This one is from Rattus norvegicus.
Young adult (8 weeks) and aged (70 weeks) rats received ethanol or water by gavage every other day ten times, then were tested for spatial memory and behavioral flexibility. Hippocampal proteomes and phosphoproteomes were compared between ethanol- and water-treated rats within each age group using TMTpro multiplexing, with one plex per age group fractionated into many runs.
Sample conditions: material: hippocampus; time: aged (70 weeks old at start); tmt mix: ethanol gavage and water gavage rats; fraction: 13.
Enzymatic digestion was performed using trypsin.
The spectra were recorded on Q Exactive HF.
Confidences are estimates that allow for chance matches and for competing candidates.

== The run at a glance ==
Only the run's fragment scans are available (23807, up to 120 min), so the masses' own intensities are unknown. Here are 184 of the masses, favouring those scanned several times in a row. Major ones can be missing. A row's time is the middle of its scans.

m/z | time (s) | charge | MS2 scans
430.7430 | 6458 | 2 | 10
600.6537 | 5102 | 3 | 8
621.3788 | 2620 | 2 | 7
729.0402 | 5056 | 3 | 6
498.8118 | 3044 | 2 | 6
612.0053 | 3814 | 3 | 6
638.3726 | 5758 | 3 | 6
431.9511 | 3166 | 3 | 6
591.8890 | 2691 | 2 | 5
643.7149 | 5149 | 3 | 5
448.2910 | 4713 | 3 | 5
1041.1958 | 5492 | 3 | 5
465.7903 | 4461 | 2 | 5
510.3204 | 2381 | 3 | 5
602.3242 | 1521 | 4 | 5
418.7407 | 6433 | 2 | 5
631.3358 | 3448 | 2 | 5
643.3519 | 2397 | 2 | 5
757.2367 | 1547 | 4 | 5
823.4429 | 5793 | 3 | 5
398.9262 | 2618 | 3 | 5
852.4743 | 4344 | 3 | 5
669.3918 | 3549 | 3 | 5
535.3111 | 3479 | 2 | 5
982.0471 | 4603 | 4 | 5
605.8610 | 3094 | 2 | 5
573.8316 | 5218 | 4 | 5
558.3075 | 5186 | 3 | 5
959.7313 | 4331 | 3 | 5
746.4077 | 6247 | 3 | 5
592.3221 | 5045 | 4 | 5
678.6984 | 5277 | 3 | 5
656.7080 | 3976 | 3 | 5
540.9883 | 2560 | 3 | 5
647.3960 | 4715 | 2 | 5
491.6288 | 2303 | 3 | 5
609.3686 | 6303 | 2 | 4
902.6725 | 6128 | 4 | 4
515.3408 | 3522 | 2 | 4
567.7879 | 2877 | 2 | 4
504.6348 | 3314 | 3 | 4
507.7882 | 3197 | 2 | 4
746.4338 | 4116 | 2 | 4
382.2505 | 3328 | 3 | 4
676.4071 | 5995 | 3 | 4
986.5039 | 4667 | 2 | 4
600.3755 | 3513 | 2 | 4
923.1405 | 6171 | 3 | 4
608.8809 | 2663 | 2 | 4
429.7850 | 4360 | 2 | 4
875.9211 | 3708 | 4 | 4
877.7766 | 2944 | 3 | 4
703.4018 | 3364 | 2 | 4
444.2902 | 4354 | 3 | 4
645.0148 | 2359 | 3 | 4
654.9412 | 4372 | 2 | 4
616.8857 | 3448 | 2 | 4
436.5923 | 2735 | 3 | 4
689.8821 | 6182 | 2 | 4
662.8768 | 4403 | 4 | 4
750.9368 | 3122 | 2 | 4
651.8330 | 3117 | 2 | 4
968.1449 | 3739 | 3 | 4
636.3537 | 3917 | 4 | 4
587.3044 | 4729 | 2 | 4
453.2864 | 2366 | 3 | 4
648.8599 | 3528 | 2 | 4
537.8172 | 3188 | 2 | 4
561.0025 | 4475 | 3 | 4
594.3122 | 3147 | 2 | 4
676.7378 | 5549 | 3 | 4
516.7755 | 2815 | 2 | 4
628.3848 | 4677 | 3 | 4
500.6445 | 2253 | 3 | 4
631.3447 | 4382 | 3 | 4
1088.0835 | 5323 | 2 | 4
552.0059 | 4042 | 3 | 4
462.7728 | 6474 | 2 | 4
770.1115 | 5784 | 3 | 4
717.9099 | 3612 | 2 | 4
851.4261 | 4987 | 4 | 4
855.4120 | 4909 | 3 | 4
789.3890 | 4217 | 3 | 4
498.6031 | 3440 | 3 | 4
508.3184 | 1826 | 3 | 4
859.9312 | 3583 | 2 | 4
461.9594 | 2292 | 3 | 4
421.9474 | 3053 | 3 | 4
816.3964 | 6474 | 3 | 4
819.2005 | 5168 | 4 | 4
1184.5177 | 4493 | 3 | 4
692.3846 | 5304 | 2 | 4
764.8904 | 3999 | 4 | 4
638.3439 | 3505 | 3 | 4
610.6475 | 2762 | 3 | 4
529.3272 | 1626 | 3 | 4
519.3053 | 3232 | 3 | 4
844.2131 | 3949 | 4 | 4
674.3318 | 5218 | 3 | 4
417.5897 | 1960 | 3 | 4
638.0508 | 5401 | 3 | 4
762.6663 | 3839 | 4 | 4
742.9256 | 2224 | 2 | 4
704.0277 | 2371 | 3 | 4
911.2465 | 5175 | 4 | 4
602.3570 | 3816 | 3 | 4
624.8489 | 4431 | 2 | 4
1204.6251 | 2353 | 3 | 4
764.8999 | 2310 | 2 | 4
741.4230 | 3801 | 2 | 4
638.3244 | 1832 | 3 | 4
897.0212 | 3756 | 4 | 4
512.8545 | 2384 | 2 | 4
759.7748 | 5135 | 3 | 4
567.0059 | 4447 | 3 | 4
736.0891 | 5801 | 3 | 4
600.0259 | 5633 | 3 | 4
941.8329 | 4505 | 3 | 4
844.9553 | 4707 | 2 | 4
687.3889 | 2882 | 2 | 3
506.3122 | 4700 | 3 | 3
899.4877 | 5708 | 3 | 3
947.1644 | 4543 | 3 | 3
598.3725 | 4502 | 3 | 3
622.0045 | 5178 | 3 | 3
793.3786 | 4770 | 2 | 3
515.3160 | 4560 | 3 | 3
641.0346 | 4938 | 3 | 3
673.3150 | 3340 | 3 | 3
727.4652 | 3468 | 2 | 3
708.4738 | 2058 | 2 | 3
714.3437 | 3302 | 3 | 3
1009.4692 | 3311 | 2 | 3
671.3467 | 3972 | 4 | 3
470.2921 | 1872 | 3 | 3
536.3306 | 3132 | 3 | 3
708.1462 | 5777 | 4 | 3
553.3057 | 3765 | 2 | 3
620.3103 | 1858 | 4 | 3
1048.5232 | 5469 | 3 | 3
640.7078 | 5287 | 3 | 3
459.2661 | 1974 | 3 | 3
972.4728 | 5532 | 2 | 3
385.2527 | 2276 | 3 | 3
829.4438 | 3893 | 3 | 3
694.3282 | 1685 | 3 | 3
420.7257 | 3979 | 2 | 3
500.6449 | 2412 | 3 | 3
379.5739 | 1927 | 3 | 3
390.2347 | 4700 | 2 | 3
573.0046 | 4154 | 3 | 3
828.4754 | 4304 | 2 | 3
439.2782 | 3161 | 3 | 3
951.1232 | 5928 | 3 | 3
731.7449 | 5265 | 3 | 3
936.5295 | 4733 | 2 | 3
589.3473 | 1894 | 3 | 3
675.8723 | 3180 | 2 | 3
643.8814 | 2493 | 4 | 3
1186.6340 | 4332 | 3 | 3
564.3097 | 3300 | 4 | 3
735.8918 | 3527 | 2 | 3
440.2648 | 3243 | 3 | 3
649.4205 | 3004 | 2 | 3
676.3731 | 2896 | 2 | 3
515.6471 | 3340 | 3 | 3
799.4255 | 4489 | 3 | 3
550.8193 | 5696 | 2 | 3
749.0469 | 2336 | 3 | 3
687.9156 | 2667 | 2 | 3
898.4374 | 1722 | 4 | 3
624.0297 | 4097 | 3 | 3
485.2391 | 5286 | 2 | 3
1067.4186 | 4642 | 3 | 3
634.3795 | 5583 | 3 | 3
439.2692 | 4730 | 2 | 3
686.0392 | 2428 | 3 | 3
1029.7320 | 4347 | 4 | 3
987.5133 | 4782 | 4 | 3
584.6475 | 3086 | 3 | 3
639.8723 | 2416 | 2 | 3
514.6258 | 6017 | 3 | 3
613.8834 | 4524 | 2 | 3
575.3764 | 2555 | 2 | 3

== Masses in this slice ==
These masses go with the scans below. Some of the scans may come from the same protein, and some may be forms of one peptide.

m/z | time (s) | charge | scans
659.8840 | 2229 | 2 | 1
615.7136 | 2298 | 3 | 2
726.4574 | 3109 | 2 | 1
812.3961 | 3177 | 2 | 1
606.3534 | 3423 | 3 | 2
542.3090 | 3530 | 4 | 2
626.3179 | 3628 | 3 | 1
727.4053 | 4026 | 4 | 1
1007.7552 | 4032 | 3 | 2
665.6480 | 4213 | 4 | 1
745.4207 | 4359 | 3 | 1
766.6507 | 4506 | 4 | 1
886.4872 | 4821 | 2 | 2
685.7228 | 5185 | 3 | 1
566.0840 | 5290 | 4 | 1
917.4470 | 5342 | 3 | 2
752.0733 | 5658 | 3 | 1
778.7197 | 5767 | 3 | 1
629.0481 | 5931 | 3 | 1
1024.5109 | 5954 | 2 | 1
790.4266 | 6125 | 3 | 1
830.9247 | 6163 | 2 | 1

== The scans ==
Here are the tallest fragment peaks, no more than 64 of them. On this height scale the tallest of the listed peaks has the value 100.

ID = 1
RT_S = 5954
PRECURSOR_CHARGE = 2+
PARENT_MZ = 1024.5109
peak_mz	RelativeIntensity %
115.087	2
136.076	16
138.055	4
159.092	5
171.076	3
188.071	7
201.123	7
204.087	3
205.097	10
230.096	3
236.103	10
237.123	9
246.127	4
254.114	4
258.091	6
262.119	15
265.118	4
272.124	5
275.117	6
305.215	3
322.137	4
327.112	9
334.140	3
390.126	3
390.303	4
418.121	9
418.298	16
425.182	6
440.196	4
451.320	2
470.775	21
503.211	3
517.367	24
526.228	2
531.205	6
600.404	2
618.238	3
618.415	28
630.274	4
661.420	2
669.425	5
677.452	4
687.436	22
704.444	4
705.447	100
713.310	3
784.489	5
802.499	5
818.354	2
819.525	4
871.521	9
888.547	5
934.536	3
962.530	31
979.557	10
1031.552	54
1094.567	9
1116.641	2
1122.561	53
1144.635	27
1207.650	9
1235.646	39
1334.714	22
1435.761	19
What each peak is: 136.08 is imm Y, 159.09 is imm W, 201.12 is VT internal, 205.10 is y1, 230.10 is PC[+57.0215]-CO internal, 237.12 is TY-CO internal, 258.09 is PC[+57.0215] internal, 262.12 is y2, 265.12 is TY internal, 305.22 is tag ion, 322.14 is TYG internal, 390.30 is a1, 418.12 is PC[+57.0215]C[+57.0215] internal, 418.30 is b1, 425.18 is y3, 517.37 is b2, 526.23 is y4, 531.21 is PC[+57.0215]C[+57.0215]I internal, 600.40 is b3-H2O, 618.42 is b3, 630.27 is PC[+57.0215]C[+57.0215]IV internal, 677.45 is a4, 687.44 is b4-H2O, 705.45 is b4, 784.49 is b5-H2O, 802.50 is b5, 934.54 is a6, 962.53 is b6, 1094.57 is a7, 1122.56 is b7, 1207.65 is a8, 1235.65 is b8, 1334.71 is b9, 1435.76 is b10
Shortlist:
- [+304.2071]-LVTSPC[+57.0215]C[+57.0215]IVTSTYGW, secure
Source protein: Heat shock protein HSP 90-alpha (Hsp90aa1, P82995)

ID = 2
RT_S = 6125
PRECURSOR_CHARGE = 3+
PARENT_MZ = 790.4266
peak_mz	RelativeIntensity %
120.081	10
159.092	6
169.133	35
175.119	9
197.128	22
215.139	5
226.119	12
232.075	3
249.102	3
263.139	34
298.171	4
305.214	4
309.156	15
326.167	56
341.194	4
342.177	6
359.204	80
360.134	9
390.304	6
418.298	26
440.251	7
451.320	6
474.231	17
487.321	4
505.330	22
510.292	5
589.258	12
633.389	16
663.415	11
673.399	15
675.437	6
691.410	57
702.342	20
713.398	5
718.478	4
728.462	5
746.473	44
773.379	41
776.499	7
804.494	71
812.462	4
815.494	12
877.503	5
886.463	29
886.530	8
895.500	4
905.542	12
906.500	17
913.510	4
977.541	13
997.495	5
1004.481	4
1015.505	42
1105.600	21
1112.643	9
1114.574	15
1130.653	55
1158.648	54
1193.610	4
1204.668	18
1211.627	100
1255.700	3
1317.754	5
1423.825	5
What each peak is: 159.09 is imm W, 169.13 is VP-CO internal, 175.12 is y1, 197.13 is VP internal, 215.14 is LT internal, 305.21 is tag ion, 341.19 is y3-H2O, 342.18 is y3-NH3, 359.20 is y3, 390.30 is a1, 418.30 is b1, 474.23 is y4, 487.32 is b2-H2O, 505.33 is b2, 510.29 is PVEIA internal, 589.26 is y5, 663.42 is a3, 673.40 is b3-H2O, 691.41 is b3, 702.34 is y6, 773.38 is y7, 776.50 is a4, 804.49 is b4, 886.46 is y8, 905.54 is b5, 997.50 is y9-H2O, 1015.51 is y9, 1114.57 is y10, 1130.65 is a8, 1158.65 is b8, 1193.61 is y11-H2O, 1211.63 is y11, 1255.70 is b9
Shortlist:
- [+304.2071]-ISWLTN[-17.0265]GVPVEIALDDPSR, uncertain
Source protein: Neuronal cell adhesion molecule (Nrcam, P97686), if the peptide is right

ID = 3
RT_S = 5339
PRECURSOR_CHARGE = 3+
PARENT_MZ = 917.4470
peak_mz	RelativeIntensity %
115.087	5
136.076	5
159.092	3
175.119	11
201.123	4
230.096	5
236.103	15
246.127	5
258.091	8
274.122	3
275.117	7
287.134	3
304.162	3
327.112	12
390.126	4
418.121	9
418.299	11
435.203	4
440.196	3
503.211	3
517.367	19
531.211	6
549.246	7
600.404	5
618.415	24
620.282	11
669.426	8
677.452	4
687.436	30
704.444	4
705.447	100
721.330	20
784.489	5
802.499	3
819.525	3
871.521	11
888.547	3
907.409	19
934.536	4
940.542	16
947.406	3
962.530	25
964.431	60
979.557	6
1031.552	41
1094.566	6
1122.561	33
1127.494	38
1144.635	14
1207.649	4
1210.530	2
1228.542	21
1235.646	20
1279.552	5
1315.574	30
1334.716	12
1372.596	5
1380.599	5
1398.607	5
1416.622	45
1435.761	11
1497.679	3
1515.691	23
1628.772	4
Against scan 1, the neutral mass is about 702.31 Da heavier. Shared peaks include that scan's b3, b4, b5, b6, b7, b8, b9 and b10. Shifted by that mass: that scan's y1 to 907.41 (y7 here), y2 to 964.43 (y8 here), y3 to 1127.49 (y9 here), y4 to 1228.54 (y10 here).
What each peak is: 136.08 is imm Y, 159.09 is imm W, 175.12 is y1, 201.12 is VT internal, 230.10 is PC[+57.0215]-CO internal, 246.13 is C[+57.0215]I-CO internal, 258.09 is PC[+57.0215] internal, 274.12 is C[+57.0215]I internal, 287.13 is y2-NH3, 304.16 is y2, 418.12 is PC[+57.0215]C[+57.0215] internal, 418.30 is b1, 435.20 is y3, 517.37 is b2, 549.25 is y4, 600.40 is b3-H2O, 618.42 is b3, 620.28 is y5, 677.45 is a4, 687.44 is b4-H2O, 705.45 is b4, 721.33 is y6, 784.49 is b5-H2O, 802.50 is b5, 907.41 is y7, 934.54 is a6, 947.41 is y8-NH3, 962.53 is b6, 964.43 is y8, 1094.57 is a7, 1122.56 is b7, 1127.49 is y9, 1207.65 is a8, 1210.53 is y10-H2O, 1228.54 is y10, 1235.65 is b8, 1315.57 is y11, 1334.72 is b9, 1398.61 is y12-H2O, 1416.62 is y12, 1435.76 is b10, 1497.68 is y13-H2O, 1515.69 is y13, 1628.77 is y14
Shortlist:
- [+304.2071]-LVTSPC[+57.0215]C[+57.0215]IVTSTYGWTANMER, secure
Source protein: Heat shock protein HSP 90-alpha (Hsp90aa1, P82995)

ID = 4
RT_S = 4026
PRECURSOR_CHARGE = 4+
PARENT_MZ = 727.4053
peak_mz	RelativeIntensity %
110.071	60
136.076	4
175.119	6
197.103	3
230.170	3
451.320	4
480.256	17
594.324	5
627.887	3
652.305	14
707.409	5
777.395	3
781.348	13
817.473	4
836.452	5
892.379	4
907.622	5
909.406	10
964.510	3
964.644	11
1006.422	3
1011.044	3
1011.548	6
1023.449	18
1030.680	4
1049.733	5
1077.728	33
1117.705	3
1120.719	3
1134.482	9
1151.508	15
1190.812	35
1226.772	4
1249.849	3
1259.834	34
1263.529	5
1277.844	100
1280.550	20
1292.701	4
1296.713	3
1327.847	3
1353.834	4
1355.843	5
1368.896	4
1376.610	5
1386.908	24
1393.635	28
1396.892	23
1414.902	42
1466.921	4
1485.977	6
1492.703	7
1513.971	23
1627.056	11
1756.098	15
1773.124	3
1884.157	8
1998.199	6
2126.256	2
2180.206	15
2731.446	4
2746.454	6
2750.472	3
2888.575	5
What each peak is: 110.07 is imm H, 136.08 is imm Y, 175.12 is y1, 480.26 is y4, 652.31 is y6, 781.35 is y7, 892.38 is y8-NH3, 907.62 is b3, 909.41 is y8, 964.64 is b4, 1006.42 is y9-NH3, 1023.45 is y9, 1049.73 is a5, 1077.73 is b5, 1134.48 is y10-NH3, 1151.51 is y10, 1190.81 is b6, 1249.85 is a7, 1259.83 is b7-H2O, 1263.53 is y11-NH3, 1277.84 is b7, 1280.55 is y11, 1376.61 is y12-NH3, 1386.91 is a8, 1393.64 is y12, 1396.89 is b8-H2O, 1414.90 is b8, 1485.98 is a9, 1492.70 is y13, 1513.97 is b9, 1627.06 is b10, 1756.10 is b11, 1884.16 is b12, 1998.20 is b13, 2126.26 is b14
Shortlist:
- [+304.2071]-K[+304.2071]AVGLISHVLEQNQEGDAAYR, secure
Source protein: Methylglutaconyl-CoA hydratase, mitochondrial (Auh, F1LU71)

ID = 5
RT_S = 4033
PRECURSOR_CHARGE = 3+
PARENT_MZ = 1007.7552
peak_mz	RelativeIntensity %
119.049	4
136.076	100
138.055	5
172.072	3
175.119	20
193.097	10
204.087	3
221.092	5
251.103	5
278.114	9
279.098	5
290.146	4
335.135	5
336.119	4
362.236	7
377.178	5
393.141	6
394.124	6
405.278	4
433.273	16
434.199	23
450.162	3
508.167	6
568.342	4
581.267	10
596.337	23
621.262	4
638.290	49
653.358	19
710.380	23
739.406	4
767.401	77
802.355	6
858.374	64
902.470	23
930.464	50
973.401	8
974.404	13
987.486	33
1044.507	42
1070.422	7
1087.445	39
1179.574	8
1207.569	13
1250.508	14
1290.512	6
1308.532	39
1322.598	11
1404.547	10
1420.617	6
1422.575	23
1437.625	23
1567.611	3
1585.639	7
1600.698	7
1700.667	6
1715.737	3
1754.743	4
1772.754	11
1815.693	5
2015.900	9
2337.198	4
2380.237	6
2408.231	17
What each peak is: 136.08 is imm Y, 172.07 is NG internal, 175.12 is y1, 193.10 is YG-CO internal, 221.09 is YG internal, 251.10 is YD-CO internal, 278.11 is YN internal, 279.10 is YD internal, 290.15 is y2, 335.14 is YNG internal, 336.12 is GYD internal, 362.24 is b1, 377.18 is y3, 393.14 is DYN internal, 394.12 is YDD internal, 405.28 is a2, 433.27 is b2, 434.20 is y4, 450.16 is DYNG internal, 508.17 is DDYN internal, 568.34 is a3, 581.27 is y5, 596.34 is b3, 621.26 is y6-NH3, 638.29 is y6, 653.36 is b4, 710.38 is b5, 739.41 is a6, 767.40 is b6, 858.37 is y8, 902.47 is a7, 930.46 is b7, 973.40 is y9, 987.49 is b8, 1044.51 is b9, 1070.42 is y10-NH3, 1087.45 is y10, 1179.57 is a10, 1207.57 is b10, 1250.51 is y11, 1290.51 is y12-NH3, 1322.60 is b11, 1404.55 is y13-NH3, 1437.63 is b12, 1567.61 is y14-NH3, 1600.70 is b13
Shortlist:
- [+304.2071]-GAYGGGYGGYDDYNGYNDGYGFGSDR, secure
Source protein: Heterogeneous nuclear ribonucleoprotein H (Hnrnph1, Q8VHV7)

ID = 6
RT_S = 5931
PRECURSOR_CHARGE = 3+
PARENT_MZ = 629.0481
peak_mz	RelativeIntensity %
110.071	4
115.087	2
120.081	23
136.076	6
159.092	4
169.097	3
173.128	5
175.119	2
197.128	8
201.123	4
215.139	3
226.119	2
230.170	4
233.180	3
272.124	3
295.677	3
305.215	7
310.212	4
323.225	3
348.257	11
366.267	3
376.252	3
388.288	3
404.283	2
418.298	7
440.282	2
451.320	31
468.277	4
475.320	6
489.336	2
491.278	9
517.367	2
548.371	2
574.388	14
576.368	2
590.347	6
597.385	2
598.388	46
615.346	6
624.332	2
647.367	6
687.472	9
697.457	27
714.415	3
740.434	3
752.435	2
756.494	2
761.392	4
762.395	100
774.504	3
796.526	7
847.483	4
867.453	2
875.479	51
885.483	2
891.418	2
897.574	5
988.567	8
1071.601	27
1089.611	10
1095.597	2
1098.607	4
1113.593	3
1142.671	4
What each peak is: 120.08 is imm F, 173.13 is TV-CO internal, 197.13 is LT-H2O internal, 201.12 is TV internal, 215.14 is LT internal, 272.12 is VGD internal, 305.22 is tag ion, 440.28 is y5-H2O++, 451.32 is y1, 491.28 is b2, 590.35 is b3, 598.39 is y2, 647.37 is b4, 697.46 is y3, 762.40 is b5, 796.53 is y4, 847.48 is a6, 875.48 is b6, 897.57 is y5, 988.57 is b7, 1071.60 is b8-H2O, 1089.61 is b8
Shortlist:
- [+304.2071]-GEVGDILTVVFK[+304.2071], secure
Source protein: Hephaestin (Heph, Q920H8)

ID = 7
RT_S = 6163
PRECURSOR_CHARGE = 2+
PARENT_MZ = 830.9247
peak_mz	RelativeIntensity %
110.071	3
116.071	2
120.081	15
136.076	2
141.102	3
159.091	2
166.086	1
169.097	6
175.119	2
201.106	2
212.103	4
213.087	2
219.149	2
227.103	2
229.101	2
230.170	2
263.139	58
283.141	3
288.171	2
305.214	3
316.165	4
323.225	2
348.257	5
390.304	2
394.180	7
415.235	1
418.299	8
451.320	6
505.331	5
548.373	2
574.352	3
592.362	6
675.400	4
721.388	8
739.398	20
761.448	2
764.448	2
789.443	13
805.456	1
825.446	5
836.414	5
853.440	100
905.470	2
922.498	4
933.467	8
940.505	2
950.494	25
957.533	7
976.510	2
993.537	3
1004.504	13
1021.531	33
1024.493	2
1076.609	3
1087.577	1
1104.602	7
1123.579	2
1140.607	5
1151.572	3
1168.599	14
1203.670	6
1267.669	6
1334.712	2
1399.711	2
What each peak is: 120.08 is imm F, 141.10 is PA-CO internal, 166.09 is y1, 169.10 is PA internal, 201.11 is MP-CO internal, 212.10 is NP internal, 229.10 is MP internal, 263.14 is y2, 283.14 is NPA internal, 305.21 is tag ion, 316.17 is PAF internal, 390.30 is a1, 394.18 is y3, 415.24 is PAFV internal, 418.30 is b1, 505.33 is b2, 574.35 is b3-H2O, 592.36 is b3, 675.40 is b4-CH4SO, 721.39 is b4-H2O, 739.40 is b4, 789.44 is b5-CH4SO, 825.45 is a5, 836.41 is b5-NH3, 853.44 is b5, 922.50 is a6, 933.47 is b6-NH3, 950.49 is b6, 957.53 is b7-CH4SO, 993.54 is a7, 1004.50 is b7-NH3, 1021.53 is b7, 1104.60 is b8-CH4SO, 1140.61 is a8, 1151.57 is b8-NH3, 1168.60 is b8, 1203.67 is b9-CH4SO, 1267.67 is b9, 1334.71 is b10-CH4SO
Shortlist:
- [+304.2071]-LSSM[+15.9949]NPAFVMPF, secure
Source protein: Serine/threonine-protein kinase mTOR (Mtor, P42346)

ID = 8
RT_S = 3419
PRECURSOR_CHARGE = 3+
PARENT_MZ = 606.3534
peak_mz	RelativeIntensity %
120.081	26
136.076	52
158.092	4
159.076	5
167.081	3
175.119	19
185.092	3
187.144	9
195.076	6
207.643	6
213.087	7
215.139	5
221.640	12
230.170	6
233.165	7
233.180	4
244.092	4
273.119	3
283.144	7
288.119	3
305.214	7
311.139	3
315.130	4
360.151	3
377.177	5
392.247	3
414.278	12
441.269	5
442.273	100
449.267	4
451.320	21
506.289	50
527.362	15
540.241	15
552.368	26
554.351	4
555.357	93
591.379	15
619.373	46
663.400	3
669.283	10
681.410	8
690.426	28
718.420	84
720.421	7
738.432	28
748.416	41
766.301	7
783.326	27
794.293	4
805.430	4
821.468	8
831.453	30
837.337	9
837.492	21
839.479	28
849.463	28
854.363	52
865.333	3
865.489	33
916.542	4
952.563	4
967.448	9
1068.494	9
What each peak is: 120.08 is imm F, 136.08 is imm Y, 159.08 is TG internal, 187.14 is IT-CO internal, 215.14 is IT internal, 221.64 is b1++, 283.14 is YF-CO internal, 288.12 is TGE internal, 305.21 is tag ion, 311.14 is YF internal, 414.28 is a1, 442.27 is b1, 451.32 is y1, 527.36 is a2, 552.37 is y2, 555.36 is b2, 663.40 is y3-H2O, 681.41 is y3, 690.43 is a3, 718.42 is b3, 720.42 is y4-H2O, 738.43 is y4, 821.47 is y5-H2O, 837.49 is a4, 839.48 is y5, 865.49 is b4, 952.56 is y6
Shortlist:
- [+304.2071]-HIYFITGETK[+304.2071], secure
Source protein: Heat shock protein HSP 90-alpha (Hsp90aa1, P82995)
Apparently also in the isolation window: [+304.2071]-SGGIETIANEYSDR (3+, m/z 605.97): 175.12 is y1, 377.18 is y3, 449.27 is b2, 506.29 is b3, 540.24 is y4, 619.37 is b4, 669.28 is y5, 748.42 is b5, 783.33 is y6, 849.46 is b6, 854.36 is y7, 967.45 is y8, 1068.49 is y9

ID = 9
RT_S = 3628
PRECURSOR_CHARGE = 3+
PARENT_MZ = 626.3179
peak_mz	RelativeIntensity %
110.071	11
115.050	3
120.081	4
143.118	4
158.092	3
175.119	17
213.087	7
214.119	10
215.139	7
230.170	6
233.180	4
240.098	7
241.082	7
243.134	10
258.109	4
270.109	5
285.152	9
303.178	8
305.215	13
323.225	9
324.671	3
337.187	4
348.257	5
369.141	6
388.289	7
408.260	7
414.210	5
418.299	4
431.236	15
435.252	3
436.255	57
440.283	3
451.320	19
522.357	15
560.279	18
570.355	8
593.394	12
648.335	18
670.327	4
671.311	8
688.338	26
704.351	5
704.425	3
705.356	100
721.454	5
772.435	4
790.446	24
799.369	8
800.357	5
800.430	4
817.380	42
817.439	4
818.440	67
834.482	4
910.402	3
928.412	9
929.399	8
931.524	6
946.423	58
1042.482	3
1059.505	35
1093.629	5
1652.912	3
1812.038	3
What each peak is: 158.09 is y1-NH3, 175.12 is y1, 213.09 is PN[+0.9840] internal, 215.14 is LE-CO internal, 240.10 is EQ-H2O internal, 243.13 is LE internal, 258.11 is EQ internal, 270.11 is PN[+0.9840]G internal, 303.18 is y2, 305.22 is tag ion, 408.26 is a1, 414.21 is y3-NH3, 431.24 is y3, 436.26 is b1, 560.28 is y4, 648.34 is b3, 670.33 is y5-H2O, 671.31 is y5-NH3, 688.34 is y5, 705.36 is b4, 790.45 is a5, 799.37 is y6-H2O, 800.36 is y6-NH3, 800.43 is b5-H2O, 817.38 is y6, 818.44 is b5, 928.41 is y7-H2O, 929.40 is y7-NH3, 931.52 is b6, 946.42 is y7, 1042.48 is y8-NH3, 1059.51 is y8
Shortlist:
- [+304.2071]-MPN[+0.9840]GILEEQEQQR, secure
Source protein: Receptor-type tyrosine-protein phosphatase epsilon (Ptpre, B2GV87)

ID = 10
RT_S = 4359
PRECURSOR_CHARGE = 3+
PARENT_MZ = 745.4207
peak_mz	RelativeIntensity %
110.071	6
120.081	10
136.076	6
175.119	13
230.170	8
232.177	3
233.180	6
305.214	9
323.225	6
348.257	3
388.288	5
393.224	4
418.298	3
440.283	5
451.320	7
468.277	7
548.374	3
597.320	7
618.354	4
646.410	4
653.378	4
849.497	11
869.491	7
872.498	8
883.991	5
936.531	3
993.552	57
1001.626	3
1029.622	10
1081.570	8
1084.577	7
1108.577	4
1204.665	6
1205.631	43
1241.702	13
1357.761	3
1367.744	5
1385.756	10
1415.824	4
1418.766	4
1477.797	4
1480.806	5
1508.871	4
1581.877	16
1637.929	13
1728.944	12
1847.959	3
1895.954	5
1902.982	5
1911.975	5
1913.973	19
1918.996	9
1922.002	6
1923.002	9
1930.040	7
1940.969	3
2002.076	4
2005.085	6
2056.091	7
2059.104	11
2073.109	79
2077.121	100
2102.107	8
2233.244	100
What each peak is: 120.08 is imm F, 136.08 is imm Y, 175.12 is y1, 305.21 is tag ion, 393.22 is y3, 440.28 is a1, 468.28 is b1, 597.32 is b2, 653.38 is y5, 849.50 is y7, 883.99 is y13++, 936.53 is y8, 993.55 is y9, 1001.63 is a3, 1029.62 is b3, 1108.58 is y10, 1205.63 is y11, 1241.70 is b5, 1357.76 is a7, 1367.74 is b7-H2O, 1385.76 is b7, 1581.88 is b9, 1637.93 is y12, 1728.94 is b10
Shortlist:
- [+304.2071]-YEK[+304.2071]PDGSPVFIAFR, secure
Source protein: CD166 antigen (Alcam, O35112)

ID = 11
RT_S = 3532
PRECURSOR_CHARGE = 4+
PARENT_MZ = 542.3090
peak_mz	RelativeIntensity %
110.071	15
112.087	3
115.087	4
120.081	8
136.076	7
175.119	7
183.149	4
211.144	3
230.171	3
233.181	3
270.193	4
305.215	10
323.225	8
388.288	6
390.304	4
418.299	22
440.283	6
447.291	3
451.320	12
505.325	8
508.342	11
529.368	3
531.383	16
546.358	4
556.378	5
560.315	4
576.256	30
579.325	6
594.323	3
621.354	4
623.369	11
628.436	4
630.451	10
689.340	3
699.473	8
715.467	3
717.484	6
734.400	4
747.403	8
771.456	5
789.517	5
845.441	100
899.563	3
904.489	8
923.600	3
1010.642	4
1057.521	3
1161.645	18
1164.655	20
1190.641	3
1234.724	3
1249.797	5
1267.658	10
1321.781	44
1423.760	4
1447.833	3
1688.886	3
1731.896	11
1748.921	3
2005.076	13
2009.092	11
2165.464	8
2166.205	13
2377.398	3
What each peak is: 112.09 is imm R-NH3, 175.12 is y1, 183.15 is PL-CO internal, 211.14 is PL internal, 270.19 is LR internal, 305.22 is tag ion, 390.30 is a1, 418.30 is b1, 576.26 is y5, 579.33 is PLDRP internal, 628.44 is b3, 845.44 is y7, 899.56 is b5, 1057.52 is y9, 1267.66 is y11, 1321.78 is b9, 1423.76 is y12, 1731.90 is y15-NH3, 1748.92 is y15, 2166.21 is prec
Shortlist:
- [+304.2071]-LPLDRPLPDLRPSGC[+57.0215]R, secure
Source protein: Polypeptide N-acetylgalactosaminyltransferase (Galnt18, A0A8J8XFR5)

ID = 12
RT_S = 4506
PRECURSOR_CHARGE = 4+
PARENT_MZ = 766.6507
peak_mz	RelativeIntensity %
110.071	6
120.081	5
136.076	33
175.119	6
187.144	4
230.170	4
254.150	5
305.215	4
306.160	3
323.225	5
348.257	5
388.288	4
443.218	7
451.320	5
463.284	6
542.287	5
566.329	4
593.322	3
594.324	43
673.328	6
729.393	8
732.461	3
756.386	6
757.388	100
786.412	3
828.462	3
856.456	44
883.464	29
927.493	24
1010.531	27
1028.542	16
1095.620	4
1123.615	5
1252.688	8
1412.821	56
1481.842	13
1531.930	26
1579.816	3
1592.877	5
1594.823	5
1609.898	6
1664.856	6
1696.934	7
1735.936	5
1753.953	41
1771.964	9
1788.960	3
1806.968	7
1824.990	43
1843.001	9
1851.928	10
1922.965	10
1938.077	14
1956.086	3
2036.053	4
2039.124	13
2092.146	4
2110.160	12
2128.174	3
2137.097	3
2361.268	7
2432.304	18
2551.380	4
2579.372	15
What each peak is: 110.07 is imm H, 136.08 is imm Y, 175.12 is y1, 305.22 is tag ion, 306.16 is y2, 443.22 is y3, 463.28 is b2, 542.29 is y4, 566.33 is a3, 594.32 is b3, 673.33 is y5, 729.39 is a4, 757.39 is b4, 786.41 is y6, 828.46 is a5, 856.46 is b5, 883.46 is y7, 927.49 is b6, 1010.53 is b7-H2O, 1028.54 is b7, 1123.62 is b8-H2O, 1412.82 is y9, 1481.84 is y10-H3PO4, 1579.82 is y10, 1609.90 is y11-H3PO4, 1696.93 is y12-H3PO4, 1753.95 is y13-H3PO4, 1824.99 is y14-H3PO4, 1851.93 is y13, 1922.97 is y14, 1938.08 is y15-H3PO4, 2036.05 is y15, 2039.12 is y16-H3PO4, 2110.16 is y17-H3PO4, 2137.10 is y16
Shortlist:
- [+304.2071]-TGMYVATLAGSQS[+79.9663]PK[+304.2071]PLMVHMR, secure
Source protein: Sodium-dependent proline transporter (Slc6a7, P28573)

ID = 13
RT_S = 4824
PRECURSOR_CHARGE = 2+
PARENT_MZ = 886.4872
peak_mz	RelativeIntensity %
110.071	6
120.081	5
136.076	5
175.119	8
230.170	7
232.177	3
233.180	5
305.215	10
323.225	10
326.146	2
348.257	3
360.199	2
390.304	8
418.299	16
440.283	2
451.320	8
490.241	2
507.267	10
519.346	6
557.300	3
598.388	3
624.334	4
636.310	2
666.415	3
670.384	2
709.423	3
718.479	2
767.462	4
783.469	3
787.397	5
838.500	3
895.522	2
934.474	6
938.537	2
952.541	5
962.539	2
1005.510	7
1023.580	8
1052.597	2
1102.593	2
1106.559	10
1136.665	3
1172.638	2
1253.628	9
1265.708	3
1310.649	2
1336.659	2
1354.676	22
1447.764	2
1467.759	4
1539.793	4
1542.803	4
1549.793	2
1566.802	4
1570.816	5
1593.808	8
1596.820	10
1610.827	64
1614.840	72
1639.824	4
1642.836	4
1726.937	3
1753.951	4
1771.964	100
What each peak is: 120.08 is imm F, 175.12 is y1, 305.22 is tag ion, 360.20 is y3, 390.30 is a1, 418.30 is b1, 490.24 is y4-NH3, 507.27 is y4, 519.35 is b2, 636.31 is y5, 666.42 is b3, 767.46 is b4, 838.50 is b5, 895.52 is b6, 934.47 is y9, 952.54 is b7, 1005.51 is y10, 1023.58 is b8, 1106.56 is y11, 1136.67 is b9, 1253.63 is y12, 1265.71 is b10, 1336.66 is y13-H2O, 1354.68 is y13, 1771.96 is prec
Shortlist:
- [+304.2071]-LTFTAGGAIEFGQR, secure
Source protein: WW domain binding protein 2 (Wbp2, G3V721)

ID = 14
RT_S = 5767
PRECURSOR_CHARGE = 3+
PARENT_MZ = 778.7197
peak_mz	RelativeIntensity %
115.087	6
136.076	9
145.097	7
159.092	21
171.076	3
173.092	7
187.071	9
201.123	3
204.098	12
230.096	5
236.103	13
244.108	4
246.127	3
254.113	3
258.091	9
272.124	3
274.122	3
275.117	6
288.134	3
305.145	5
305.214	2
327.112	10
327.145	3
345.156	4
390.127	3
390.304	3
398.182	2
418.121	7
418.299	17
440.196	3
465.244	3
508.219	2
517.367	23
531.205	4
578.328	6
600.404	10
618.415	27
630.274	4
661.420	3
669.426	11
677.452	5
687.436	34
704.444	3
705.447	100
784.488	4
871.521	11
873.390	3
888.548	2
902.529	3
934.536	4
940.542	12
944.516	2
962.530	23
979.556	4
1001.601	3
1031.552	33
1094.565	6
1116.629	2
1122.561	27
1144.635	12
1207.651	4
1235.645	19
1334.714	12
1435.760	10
Relative to scan 1, this peptide measures about 286.13 Da heavier. Recurring here: scan 1's b2, b3, b4, b6, b7, b8, b9 and b10.
What each peak is: 136.08 is imm Y, 145.10 is TA-CO internal, 159.09 is imm W, 173.09 is TA internal, 187.07 is y2-NH3, 201.12 is VT internal, 204.10 is y2, 230.10 is PC[+57.0215]-CO internal, 244.11 is GW internal, 246.13 is C[+57.0215]I-CO internal, 258.09 is PC[+57.0215] internal, 274.12 is C[+57.0215]I internal, 288.13 is WT internal, 305.15 is y3, 305.21 is tag ion, 327.15 is GWT-H2O internal, 345.16 is GWT internal, 390.30 is a1, 418.12 is PC[+57.0215]C[+57.0215] internal, 418.30 is b1, 508.22 is TYGW internal, 517.37 is b2, 531.21 is PC[+57.0215]C[+57.0215]I internal, 600.40 is b3-H2O, 618.42 is b3, 630.27 is PC[+57.0215]C[+57.0215]IV internal, 677.45 is a4, 687.44 is b4-H2O, 705.45 is b4, 784.49 is b5-H2O, 934.54 is a6, 944.52 is b6-H2O, 962.53 is b6, 1094.57 is a7, 1122.56 is b7, 1207.65 is a8, 1235.65 is b8, 1334.71 is b9, 1435.76 is b10
Shortlist:
- [+304.2071]-LVTSPC[+57.0215]C[+57.0215]IVTSTYGWTAN, secure
Source protein: Heat shock protein HSP 90-alpha (Hsp90aa1, P82995)

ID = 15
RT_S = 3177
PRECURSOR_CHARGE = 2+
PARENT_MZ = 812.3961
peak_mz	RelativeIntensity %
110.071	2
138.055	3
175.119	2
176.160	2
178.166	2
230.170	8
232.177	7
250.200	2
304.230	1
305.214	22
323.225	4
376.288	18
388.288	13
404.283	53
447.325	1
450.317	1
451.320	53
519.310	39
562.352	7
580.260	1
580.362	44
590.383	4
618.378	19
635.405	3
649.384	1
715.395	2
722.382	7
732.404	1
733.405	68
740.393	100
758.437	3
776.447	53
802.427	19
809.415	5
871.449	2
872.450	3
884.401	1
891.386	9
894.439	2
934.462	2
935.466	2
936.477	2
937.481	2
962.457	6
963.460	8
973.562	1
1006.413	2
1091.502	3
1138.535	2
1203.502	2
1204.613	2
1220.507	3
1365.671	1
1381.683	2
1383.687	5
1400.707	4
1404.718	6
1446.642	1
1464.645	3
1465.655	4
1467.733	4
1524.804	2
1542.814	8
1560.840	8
What each peak is: 305.21 is tag ion, 376.29 is a1, 404.28 is b1, 451.32 is y1, 519.31 is b2, 562.35 is y2-H2O, 580.36 is y2, 590.38 is a3, 618.38 is b3, 715.40 is b4-H2O, 722.38 is y3-H2O, 733.41 is b4, 740.39 is y3, 884.40 is b5, 891.39 is y4, 1006.41 is y5, 1220.51 is y7
Shortlist:
- [+304.2071]-VDVDC[+47.9847]C[+57.0215]EK[+304.2071], probable
Source protein: Lymphocyte antigen 6H (Ly6h, F1LNW6)

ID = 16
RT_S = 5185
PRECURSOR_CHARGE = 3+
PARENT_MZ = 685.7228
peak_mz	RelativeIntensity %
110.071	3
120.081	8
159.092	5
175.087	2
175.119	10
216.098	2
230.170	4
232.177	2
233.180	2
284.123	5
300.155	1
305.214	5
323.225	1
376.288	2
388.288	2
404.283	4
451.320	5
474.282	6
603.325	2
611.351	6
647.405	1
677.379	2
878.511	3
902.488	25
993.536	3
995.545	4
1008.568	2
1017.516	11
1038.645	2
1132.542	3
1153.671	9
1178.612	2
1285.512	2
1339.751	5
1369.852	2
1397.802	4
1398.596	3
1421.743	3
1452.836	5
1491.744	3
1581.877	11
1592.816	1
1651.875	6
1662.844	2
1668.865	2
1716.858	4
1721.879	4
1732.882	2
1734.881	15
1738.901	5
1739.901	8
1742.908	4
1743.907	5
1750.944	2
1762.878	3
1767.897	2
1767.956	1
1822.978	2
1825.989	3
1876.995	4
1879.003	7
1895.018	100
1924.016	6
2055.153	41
What each peak is: 159.09 is imm W, 175.12 is y1, 305.21 is tag ion, 376.29 is a1, 404.28 is b1, 474.28 is y3, 603.33 is y4, 902.49 is y6, 1017.52 is y7, 1038.65 is b4, 1132.54 is y8, 1153.67 is b5, 1339.75 is b6, 1452.84 is b7, 1581.88 is b8, 1651.88 is y10, 1750.94 is b9-NH3, 1767.96 is b9, 2055.15 is prec
Shortlist:
- [+304.2071]-VSK[+304.2071]DDWLEWLR, secure
Source protein: Serine/threonine-protein kinase mTOR (Mtor, P42346)

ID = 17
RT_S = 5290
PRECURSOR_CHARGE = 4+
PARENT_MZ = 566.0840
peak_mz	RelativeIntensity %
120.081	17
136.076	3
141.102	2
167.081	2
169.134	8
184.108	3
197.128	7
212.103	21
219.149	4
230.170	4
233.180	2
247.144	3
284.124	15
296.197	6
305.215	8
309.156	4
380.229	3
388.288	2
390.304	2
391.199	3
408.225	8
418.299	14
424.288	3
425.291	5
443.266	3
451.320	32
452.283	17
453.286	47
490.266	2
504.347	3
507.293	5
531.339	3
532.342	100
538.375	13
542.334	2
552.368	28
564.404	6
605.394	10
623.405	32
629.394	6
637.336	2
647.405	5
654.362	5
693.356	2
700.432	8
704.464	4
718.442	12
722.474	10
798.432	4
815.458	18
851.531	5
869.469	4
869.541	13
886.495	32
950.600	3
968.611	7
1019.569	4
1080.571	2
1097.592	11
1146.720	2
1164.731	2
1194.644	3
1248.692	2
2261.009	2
What each peak is: 120.08 is imm F, 169.13 is PV-CO internal, 184.11 is NP-CO internal, 197.13 is PV internal, 212.10 is NP internal, 219.15 is VF-CO internal, 247.14 is VF internal, 284.12 is PAD internal, 296.20 is PVV internal, 305.22 is tag ion, 309.16 is PNP internal, 390.30 is a1, 408.23 is PNPV internal, 418.30 is b1, 443.27 is PVVF internal, 451.32 is y1, 504.35 is a2, 507.29 is PNPVV internal, 532.34 is b2, 542.33 is PVVFV internal, 552.37 is y2, 605.39 is y3-H2O, 623.41 is y3, 629.39 is b3, 654.36 is PNPVVF internal, 700.43 is b4, 704.46 is y4-H2O, 722.47 is y4, 798.43 is b5-NH3, 815.46 is b5, 851.53 is y5-H2O, 869.47 is b6-NH3, 869.54 is y5, 886.50 is b6, 950.60 is y6-H2O, 968.61 is y6, 1080.57 is b8-NH3, 1097.59 is b8, 1146.72 is y8-H2O, 1164.73 is y8, 1194.64 is b9
Shortlist:
- [+304.2071]-LNPADAPNPVVFVATK[+304.2071], secure
Source protein: Metastasis-associated gene family, member 2 (Mta2, B2GV01)

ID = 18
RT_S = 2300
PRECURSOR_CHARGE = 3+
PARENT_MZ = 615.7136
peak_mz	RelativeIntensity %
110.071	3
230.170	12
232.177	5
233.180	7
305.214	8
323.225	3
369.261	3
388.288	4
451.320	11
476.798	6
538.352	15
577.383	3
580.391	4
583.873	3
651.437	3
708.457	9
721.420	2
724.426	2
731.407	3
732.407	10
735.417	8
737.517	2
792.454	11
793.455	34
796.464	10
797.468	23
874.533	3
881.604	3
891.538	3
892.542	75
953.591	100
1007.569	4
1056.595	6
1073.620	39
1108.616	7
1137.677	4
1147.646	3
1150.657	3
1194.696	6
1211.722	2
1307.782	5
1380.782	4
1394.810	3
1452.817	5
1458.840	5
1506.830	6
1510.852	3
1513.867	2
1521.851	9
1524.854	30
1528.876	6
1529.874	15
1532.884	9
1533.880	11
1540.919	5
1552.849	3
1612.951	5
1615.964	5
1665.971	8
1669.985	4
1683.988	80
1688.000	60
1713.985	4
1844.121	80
What each peak is: 305.21 is tag ion, 369.26 is b1++, 451.32 is y1, 538.35 is y2, 651.44 is y3, 708.46 is y4, 737.52 is b1, 874.53 is y6-H2O, 892.54 is y6, 953.59 is b3, 1007.57 is y7, 1108.62 is y8, 1137.68 is b5, 1194.70 is b6, 1307.78 is b7, 1394.81 is b8
Shortlist:
- [+304.2071]-K[+304.2071]TDPSGLSK[+304.2071], secure
Source protein: CD166 antigen (Alcam, O35112)

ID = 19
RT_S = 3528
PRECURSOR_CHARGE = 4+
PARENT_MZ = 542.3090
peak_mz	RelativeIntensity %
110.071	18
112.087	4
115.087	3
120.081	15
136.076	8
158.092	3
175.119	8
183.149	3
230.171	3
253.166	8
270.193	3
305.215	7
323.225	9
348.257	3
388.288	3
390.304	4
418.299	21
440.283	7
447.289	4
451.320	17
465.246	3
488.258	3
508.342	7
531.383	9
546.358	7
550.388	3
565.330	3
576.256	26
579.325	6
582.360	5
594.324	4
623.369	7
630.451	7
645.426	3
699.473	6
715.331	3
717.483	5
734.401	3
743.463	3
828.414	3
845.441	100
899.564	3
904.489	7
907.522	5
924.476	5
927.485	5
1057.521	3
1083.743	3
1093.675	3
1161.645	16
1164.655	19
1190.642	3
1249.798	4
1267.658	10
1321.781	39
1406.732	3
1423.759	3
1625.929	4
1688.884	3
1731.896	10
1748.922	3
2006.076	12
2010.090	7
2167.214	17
The same precursor as scan 11 and at about the same time. Shared peaks include that scan's b9, y1, y5, y7, y9, y11, y12 and y15.
What each peak is: 112.09 is imm R-NH3, 158.09 is y1-NH3, 175.12 is y1, 270.19 is LR internal, 305.22 is tag ion, 390.30 is a1, 418.30 is b1, 576.26 is y5, 579.33 is PLDRP internal, 715.33 is y6-NH3, 743.46 is b4, 828.41 is y7-NH3, 845.44 is y7, 899.56 is b5, 1057.52 is y9, 1267.66 is y11, 1321.78 is b9, 1406.73 is y12-NH3, 1423.76 is y12, 1731.90 is y15-NH3, 1748.92 is y15
Shortlist:
- [+304.2071]-LPLDRPLPDLRPSGC[+57.0215]R, probable
Source protein: Polypeptide N-acetylgalactosaminyltransferase (Galnt18, A0A8J8XFR5)

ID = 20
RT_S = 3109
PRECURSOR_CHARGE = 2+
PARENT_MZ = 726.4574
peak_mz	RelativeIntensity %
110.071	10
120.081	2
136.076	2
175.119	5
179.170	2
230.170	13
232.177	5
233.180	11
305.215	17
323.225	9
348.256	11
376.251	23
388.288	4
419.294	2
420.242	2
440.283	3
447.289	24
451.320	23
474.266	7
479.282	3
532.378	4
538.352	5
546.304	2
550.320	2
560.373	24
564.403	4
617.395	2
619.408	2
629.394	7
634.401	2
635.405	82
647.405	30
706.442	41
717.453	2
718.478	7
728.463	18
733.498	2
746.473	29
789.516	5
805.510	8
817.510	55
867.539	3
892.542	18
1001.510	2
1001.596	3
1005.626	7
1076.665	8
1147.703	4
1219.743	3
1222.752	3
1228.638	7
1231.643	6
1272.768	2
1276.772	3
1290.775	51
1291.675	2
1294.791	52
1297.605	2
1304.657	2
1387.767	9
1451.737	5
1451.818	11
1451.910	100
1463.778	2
What each peak is: 305.22 is tag ion, 348.26 is a1, 376.25 is b1, 419.29 is a2, 447.29 is b2, 451.32 is y1, 532.38 is a3, 538.35 is y2, 560.37 is b3, 617.40 is y3-H2O, 619.41 is a4, 629.39 is b4-H2O, 635.41 is y3, 647.41 is b4, 706.44 is y4, 717.45 is prec-H2O++, 718.48 is a5, 728.46 is b5-H2O, 746.47 is b5, 789.52 is a6, 805.51 is y5, 817.51 is b6, 892.54 is y6, 1001.60 is b8, 1005.63 is y7, 1076.67 is y8, 1451.91 is prec
Shortlist:
- [+304.2071]-AALSVAPSK[+304.2071], secure
Source protein: MICOS complex subunit MIC13 (Micos13, M0R719)

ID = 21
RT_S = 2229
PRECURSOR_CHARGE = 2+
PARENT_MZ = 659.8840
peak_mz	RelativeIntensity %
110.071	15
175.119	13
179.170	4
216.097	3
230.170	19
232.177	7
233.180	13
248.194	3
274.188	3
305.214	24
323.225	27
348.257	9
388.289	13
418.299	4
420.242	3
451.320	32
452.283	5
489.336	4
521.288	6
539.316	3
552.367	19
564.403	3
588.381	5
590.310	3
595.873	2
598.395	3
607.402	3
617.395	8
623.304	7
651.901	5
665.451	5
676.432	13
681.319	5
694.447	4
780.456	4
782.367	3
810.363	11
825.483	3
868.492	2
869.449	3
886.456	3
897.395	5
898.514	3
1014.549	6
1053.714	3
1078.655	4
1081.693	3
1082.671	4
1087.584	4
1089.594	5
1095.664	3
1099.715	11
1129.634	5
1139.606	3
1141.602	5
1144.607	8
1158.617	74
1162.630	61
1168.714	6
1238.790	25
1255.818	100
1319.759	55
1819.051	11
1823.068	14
What each peak is: none made
Shortlist: none found
Several fragments fit a peptide of similar m/z: [+304.2071]-SEC[+57.0215]ESQEC[+57.0215]ITK[+304.2071] (3+, m/z 660.33): 451.32 is y1, 521.29 is b2, 552.37 is y2, 665.45 is y3, 681.32 is b3, 810.36 is b4, 825.48 is y4, 897.40 is b5

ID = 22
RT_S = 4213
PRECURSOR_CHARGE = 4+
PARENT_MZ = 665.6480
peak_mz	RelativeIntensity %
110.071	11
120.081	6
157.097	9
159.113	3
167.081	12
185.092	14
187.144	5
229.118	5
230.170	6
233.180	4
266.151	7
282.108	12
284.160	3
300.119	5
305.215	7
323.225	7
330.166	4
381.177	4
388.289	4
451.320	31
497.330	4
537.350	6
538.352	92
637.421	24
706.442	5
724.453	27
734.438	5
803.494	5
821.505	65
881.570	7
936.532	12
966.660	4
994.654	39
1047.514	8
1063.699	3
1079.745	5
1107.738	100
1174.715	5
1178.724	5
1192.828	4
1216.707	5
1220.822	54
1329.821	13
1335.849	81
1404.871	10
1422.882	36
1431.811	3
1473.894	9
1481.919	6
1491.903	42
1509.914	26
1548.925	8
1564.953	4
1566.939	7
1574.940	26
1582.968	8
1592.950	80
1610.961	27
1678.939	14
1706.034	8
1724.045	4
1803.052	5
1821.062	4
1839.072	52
What each peak is: 157.10 is PS-CO internal, 167.08 is PS-H2O internal, 185.09 is PS internal, 229.12 is ID internal, 266.15 is PSV-H2O internal, 282.11 is DPS-H2O internal, 284.16 is PSV internal, 300.12 is DPS internal, 305.22 is tag ion, 330.17 is TID internal, 451.32 is y1, 538.35 is y2, 637.42 is y3, 706.44 is y4-H2O, 724.45 is y4, 803.49 is y5-H2O, 821.51 is y5, 881.57 is b3, 936.53 is y6, 966.66 is a4, 994.65 is b4, 1079.75 is a5, 1107.74 is b5, 1192.83 is a6, 1220.82 is b6, 1335.85 is b7, 1404.87 is b8-H2O, 1422.88 is b8, 1481.92 is a9, 1491.90 is b9-H2O, 1509.91 is b9, 1582.97 is a10, 1592.95 is b10-H2O, 1610.96 is b10, 1706.03 is b11-H2O, 1724.05 is b11, 1821.06 is b12-H2O, 1839.07 is b12
Shortlist:
- [+304.2071]-K[+304.2071]GSLLIDSSTIDPSVSK[+304.2071], secure
Source protein: 3-hydroxyisobutyrate dehydrogenase, mitochondrial (Hibadh, P29266)

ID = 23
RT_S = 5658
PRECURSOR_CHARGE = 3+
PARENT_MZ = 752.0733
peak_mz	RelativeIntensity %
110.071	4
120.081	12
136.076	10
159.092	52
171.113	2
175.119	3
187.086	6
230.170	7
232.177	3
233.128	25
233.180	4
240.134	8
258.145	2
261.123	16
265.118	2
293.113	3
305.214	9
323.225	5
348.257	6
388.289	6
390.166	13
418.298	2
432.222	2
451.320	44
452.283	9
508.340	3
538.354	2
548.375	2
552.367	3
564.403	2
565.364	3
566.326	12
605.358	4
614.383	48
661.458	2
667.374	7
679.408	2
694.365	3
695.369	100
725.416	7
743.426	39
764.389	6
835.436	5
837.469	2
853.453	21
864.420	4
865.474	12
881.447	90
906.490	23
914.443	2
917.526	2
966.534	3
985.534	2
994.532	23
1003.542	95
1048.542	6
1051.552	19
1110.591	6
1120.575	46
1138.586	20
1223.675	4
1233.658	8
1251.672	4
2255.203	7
What each peak is: 120.08 is imm F, 136.08 is imm Y, 159.09 is imm W, 171.11 is LG internal, 233.13 is PY-CO internal, 240.13 is LGS-H2O internal, 258.15 is LGS internal, 261.12 is PY internal, 265.12 is YE-CO internal, 293.11 is YE internal, 305.21 is tag ion, 390.17 is PYE internal, 451.32 is y1, 452.28 is b1, 566.33 is b2, 614.38 is y2, 667.37 is a3, 695.37 is b3, 725.42 is y3-H2O, 743.43 is y3, 853.45 is a4, 864.42 is b4-NH3, 881.45 is b4, 906.49 is y4, 966.53 is a5, 985.53 is y5-H2O, 994.53 is b5, 1003.54 is y5, 1051.55 is b6, 1110.59 is a7, 1120.58 is b7-H2O, 1138.59 is b7, 1223.68 is a8, 1233.66 is b8-H2O, 1251.67 is b8
Shortlist:
- [+304.2071]-FNEWLGSLPYEYK[+304.2071], secure
Source protein: Metallophosphoesterase domain containing 1 (Mpped1, A0ABK0L833)

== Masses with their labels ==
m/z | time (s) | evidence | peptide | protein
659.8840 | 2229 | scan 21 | not assigned | -
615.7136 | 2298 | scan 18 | [+304.2071]-K[+304.2071]TDPSGLSK[+304.2071] | Alcam
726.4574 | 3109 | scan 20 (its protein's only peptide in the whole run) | [+304.2071]-AALSVAPSK[+304.2071] | Micos13 (rests on one peptide)
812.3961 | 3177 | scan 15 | [+304.2071]-VDVDC[+47.9847]C[+57.0215]EK[+304.2071] | Ly6h
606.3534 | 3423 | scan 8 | [+304.2071]-HIYFITGETK[+304.2071] | Hsp90aa1
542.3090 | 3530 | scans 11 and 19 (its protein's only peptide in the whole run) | [+304.2071]-LPLDRPLPDLRPSGC[+57.0215]R | Galnt18 (rests on one peptide)
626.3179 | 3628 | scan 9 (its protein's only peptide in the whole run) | [+304.2071]-MPN[+0.9840]GILEEQEQQR | Ptpre (rests on one peptide)
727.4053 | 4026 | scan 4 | [+304.2071]-K[+304.2071]AVGLISHVLEQNQEGDAAYR | Auh
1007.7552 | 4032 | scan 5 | [+304.2071]-GAYGGGYGGYDDYNGYNDGYGFGSDR | Hnrnph1
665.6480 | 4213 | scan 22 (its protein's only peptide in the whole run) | [+304.2071]-K[+304.2071]GSLLIDSSTIDPSVSK[+304.2071] | Hibadh (rests on one peptide)
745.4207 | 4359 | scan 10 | [+304.2071]-YEK[+304.2071]PDGSPVFIAFR | Alcam
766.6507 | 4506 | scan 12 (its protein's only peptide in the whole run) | [+304.2071]-TGMYVATLAGSQS[+79.9663]PK[+304.2071]PLMVHMR | Slc6a7 (rests on one peptide)
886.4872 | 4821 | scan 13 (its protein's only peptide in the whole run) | [+304.2071]-LTFTAGGAIEFGQR | Wbp2 (rests on one peptide)
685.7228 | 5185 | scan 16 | [+304.2071]-VSK[+304.2071]DDWLEWLR | Mtor
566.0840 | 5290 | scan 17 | [+304.2071]-LNPADAPNPVVFVATK[+304.2071] | Mta2
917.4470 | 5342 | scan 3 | [+304.2071]-LVTSPC[+57.0215]C[+57.0215]IVTSTYGWTANMER | Hsp90aa1
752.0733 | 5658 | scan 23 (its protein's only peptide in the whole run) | [+304.2071]-FNEWLGSLPYEYK[+304.2071] | Mpped1 (rests on one peptide)
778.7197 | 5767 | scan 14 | [+304.2071]-LVTSPC[+57.0215]C[+57.0215]IVTSTYGWTAN | Hsp90aa1
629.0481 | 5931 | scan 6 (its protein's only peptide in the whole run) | [+304.2071]-GEVGDILTVVFK[+304.2071] | Heph (rests on one peptide)
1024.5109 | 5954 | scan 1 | [+304.2071]-LVTSPC[+57.0215]C[+57.0215]IVTSTYGW | Hsp90aa1
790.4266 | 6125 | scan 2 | [+304.2071]-ISWLTN[-17.0265]GVPVEIALDDPSR (uncertain) | Nrcam, if the peptide is right
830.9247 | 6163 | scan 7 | [+304.2071]-LSSM[+15.9949]NPAFVMPF | Mtor

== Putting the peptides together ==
- Scans 1, 3, 8 and 14: 4 peptides of Heat shock protein HSP 90-alpha (Hsp90aa1, P82995). These scans cover residues 491-500 and 593-613 of its 733 residues.
- Scans 7 and 16: 2 peptides of Serine/threonine-protein kinase mTOR (Mtor, P42346). These scans cover residues 718-729 and 1275-1285 of its 2549 residues.
- Scans 10 and 18: 2 peptides of CD166 antigen (Alcam, O35112). These scans cover residues 58-71 and 423-431 of its 583 residues.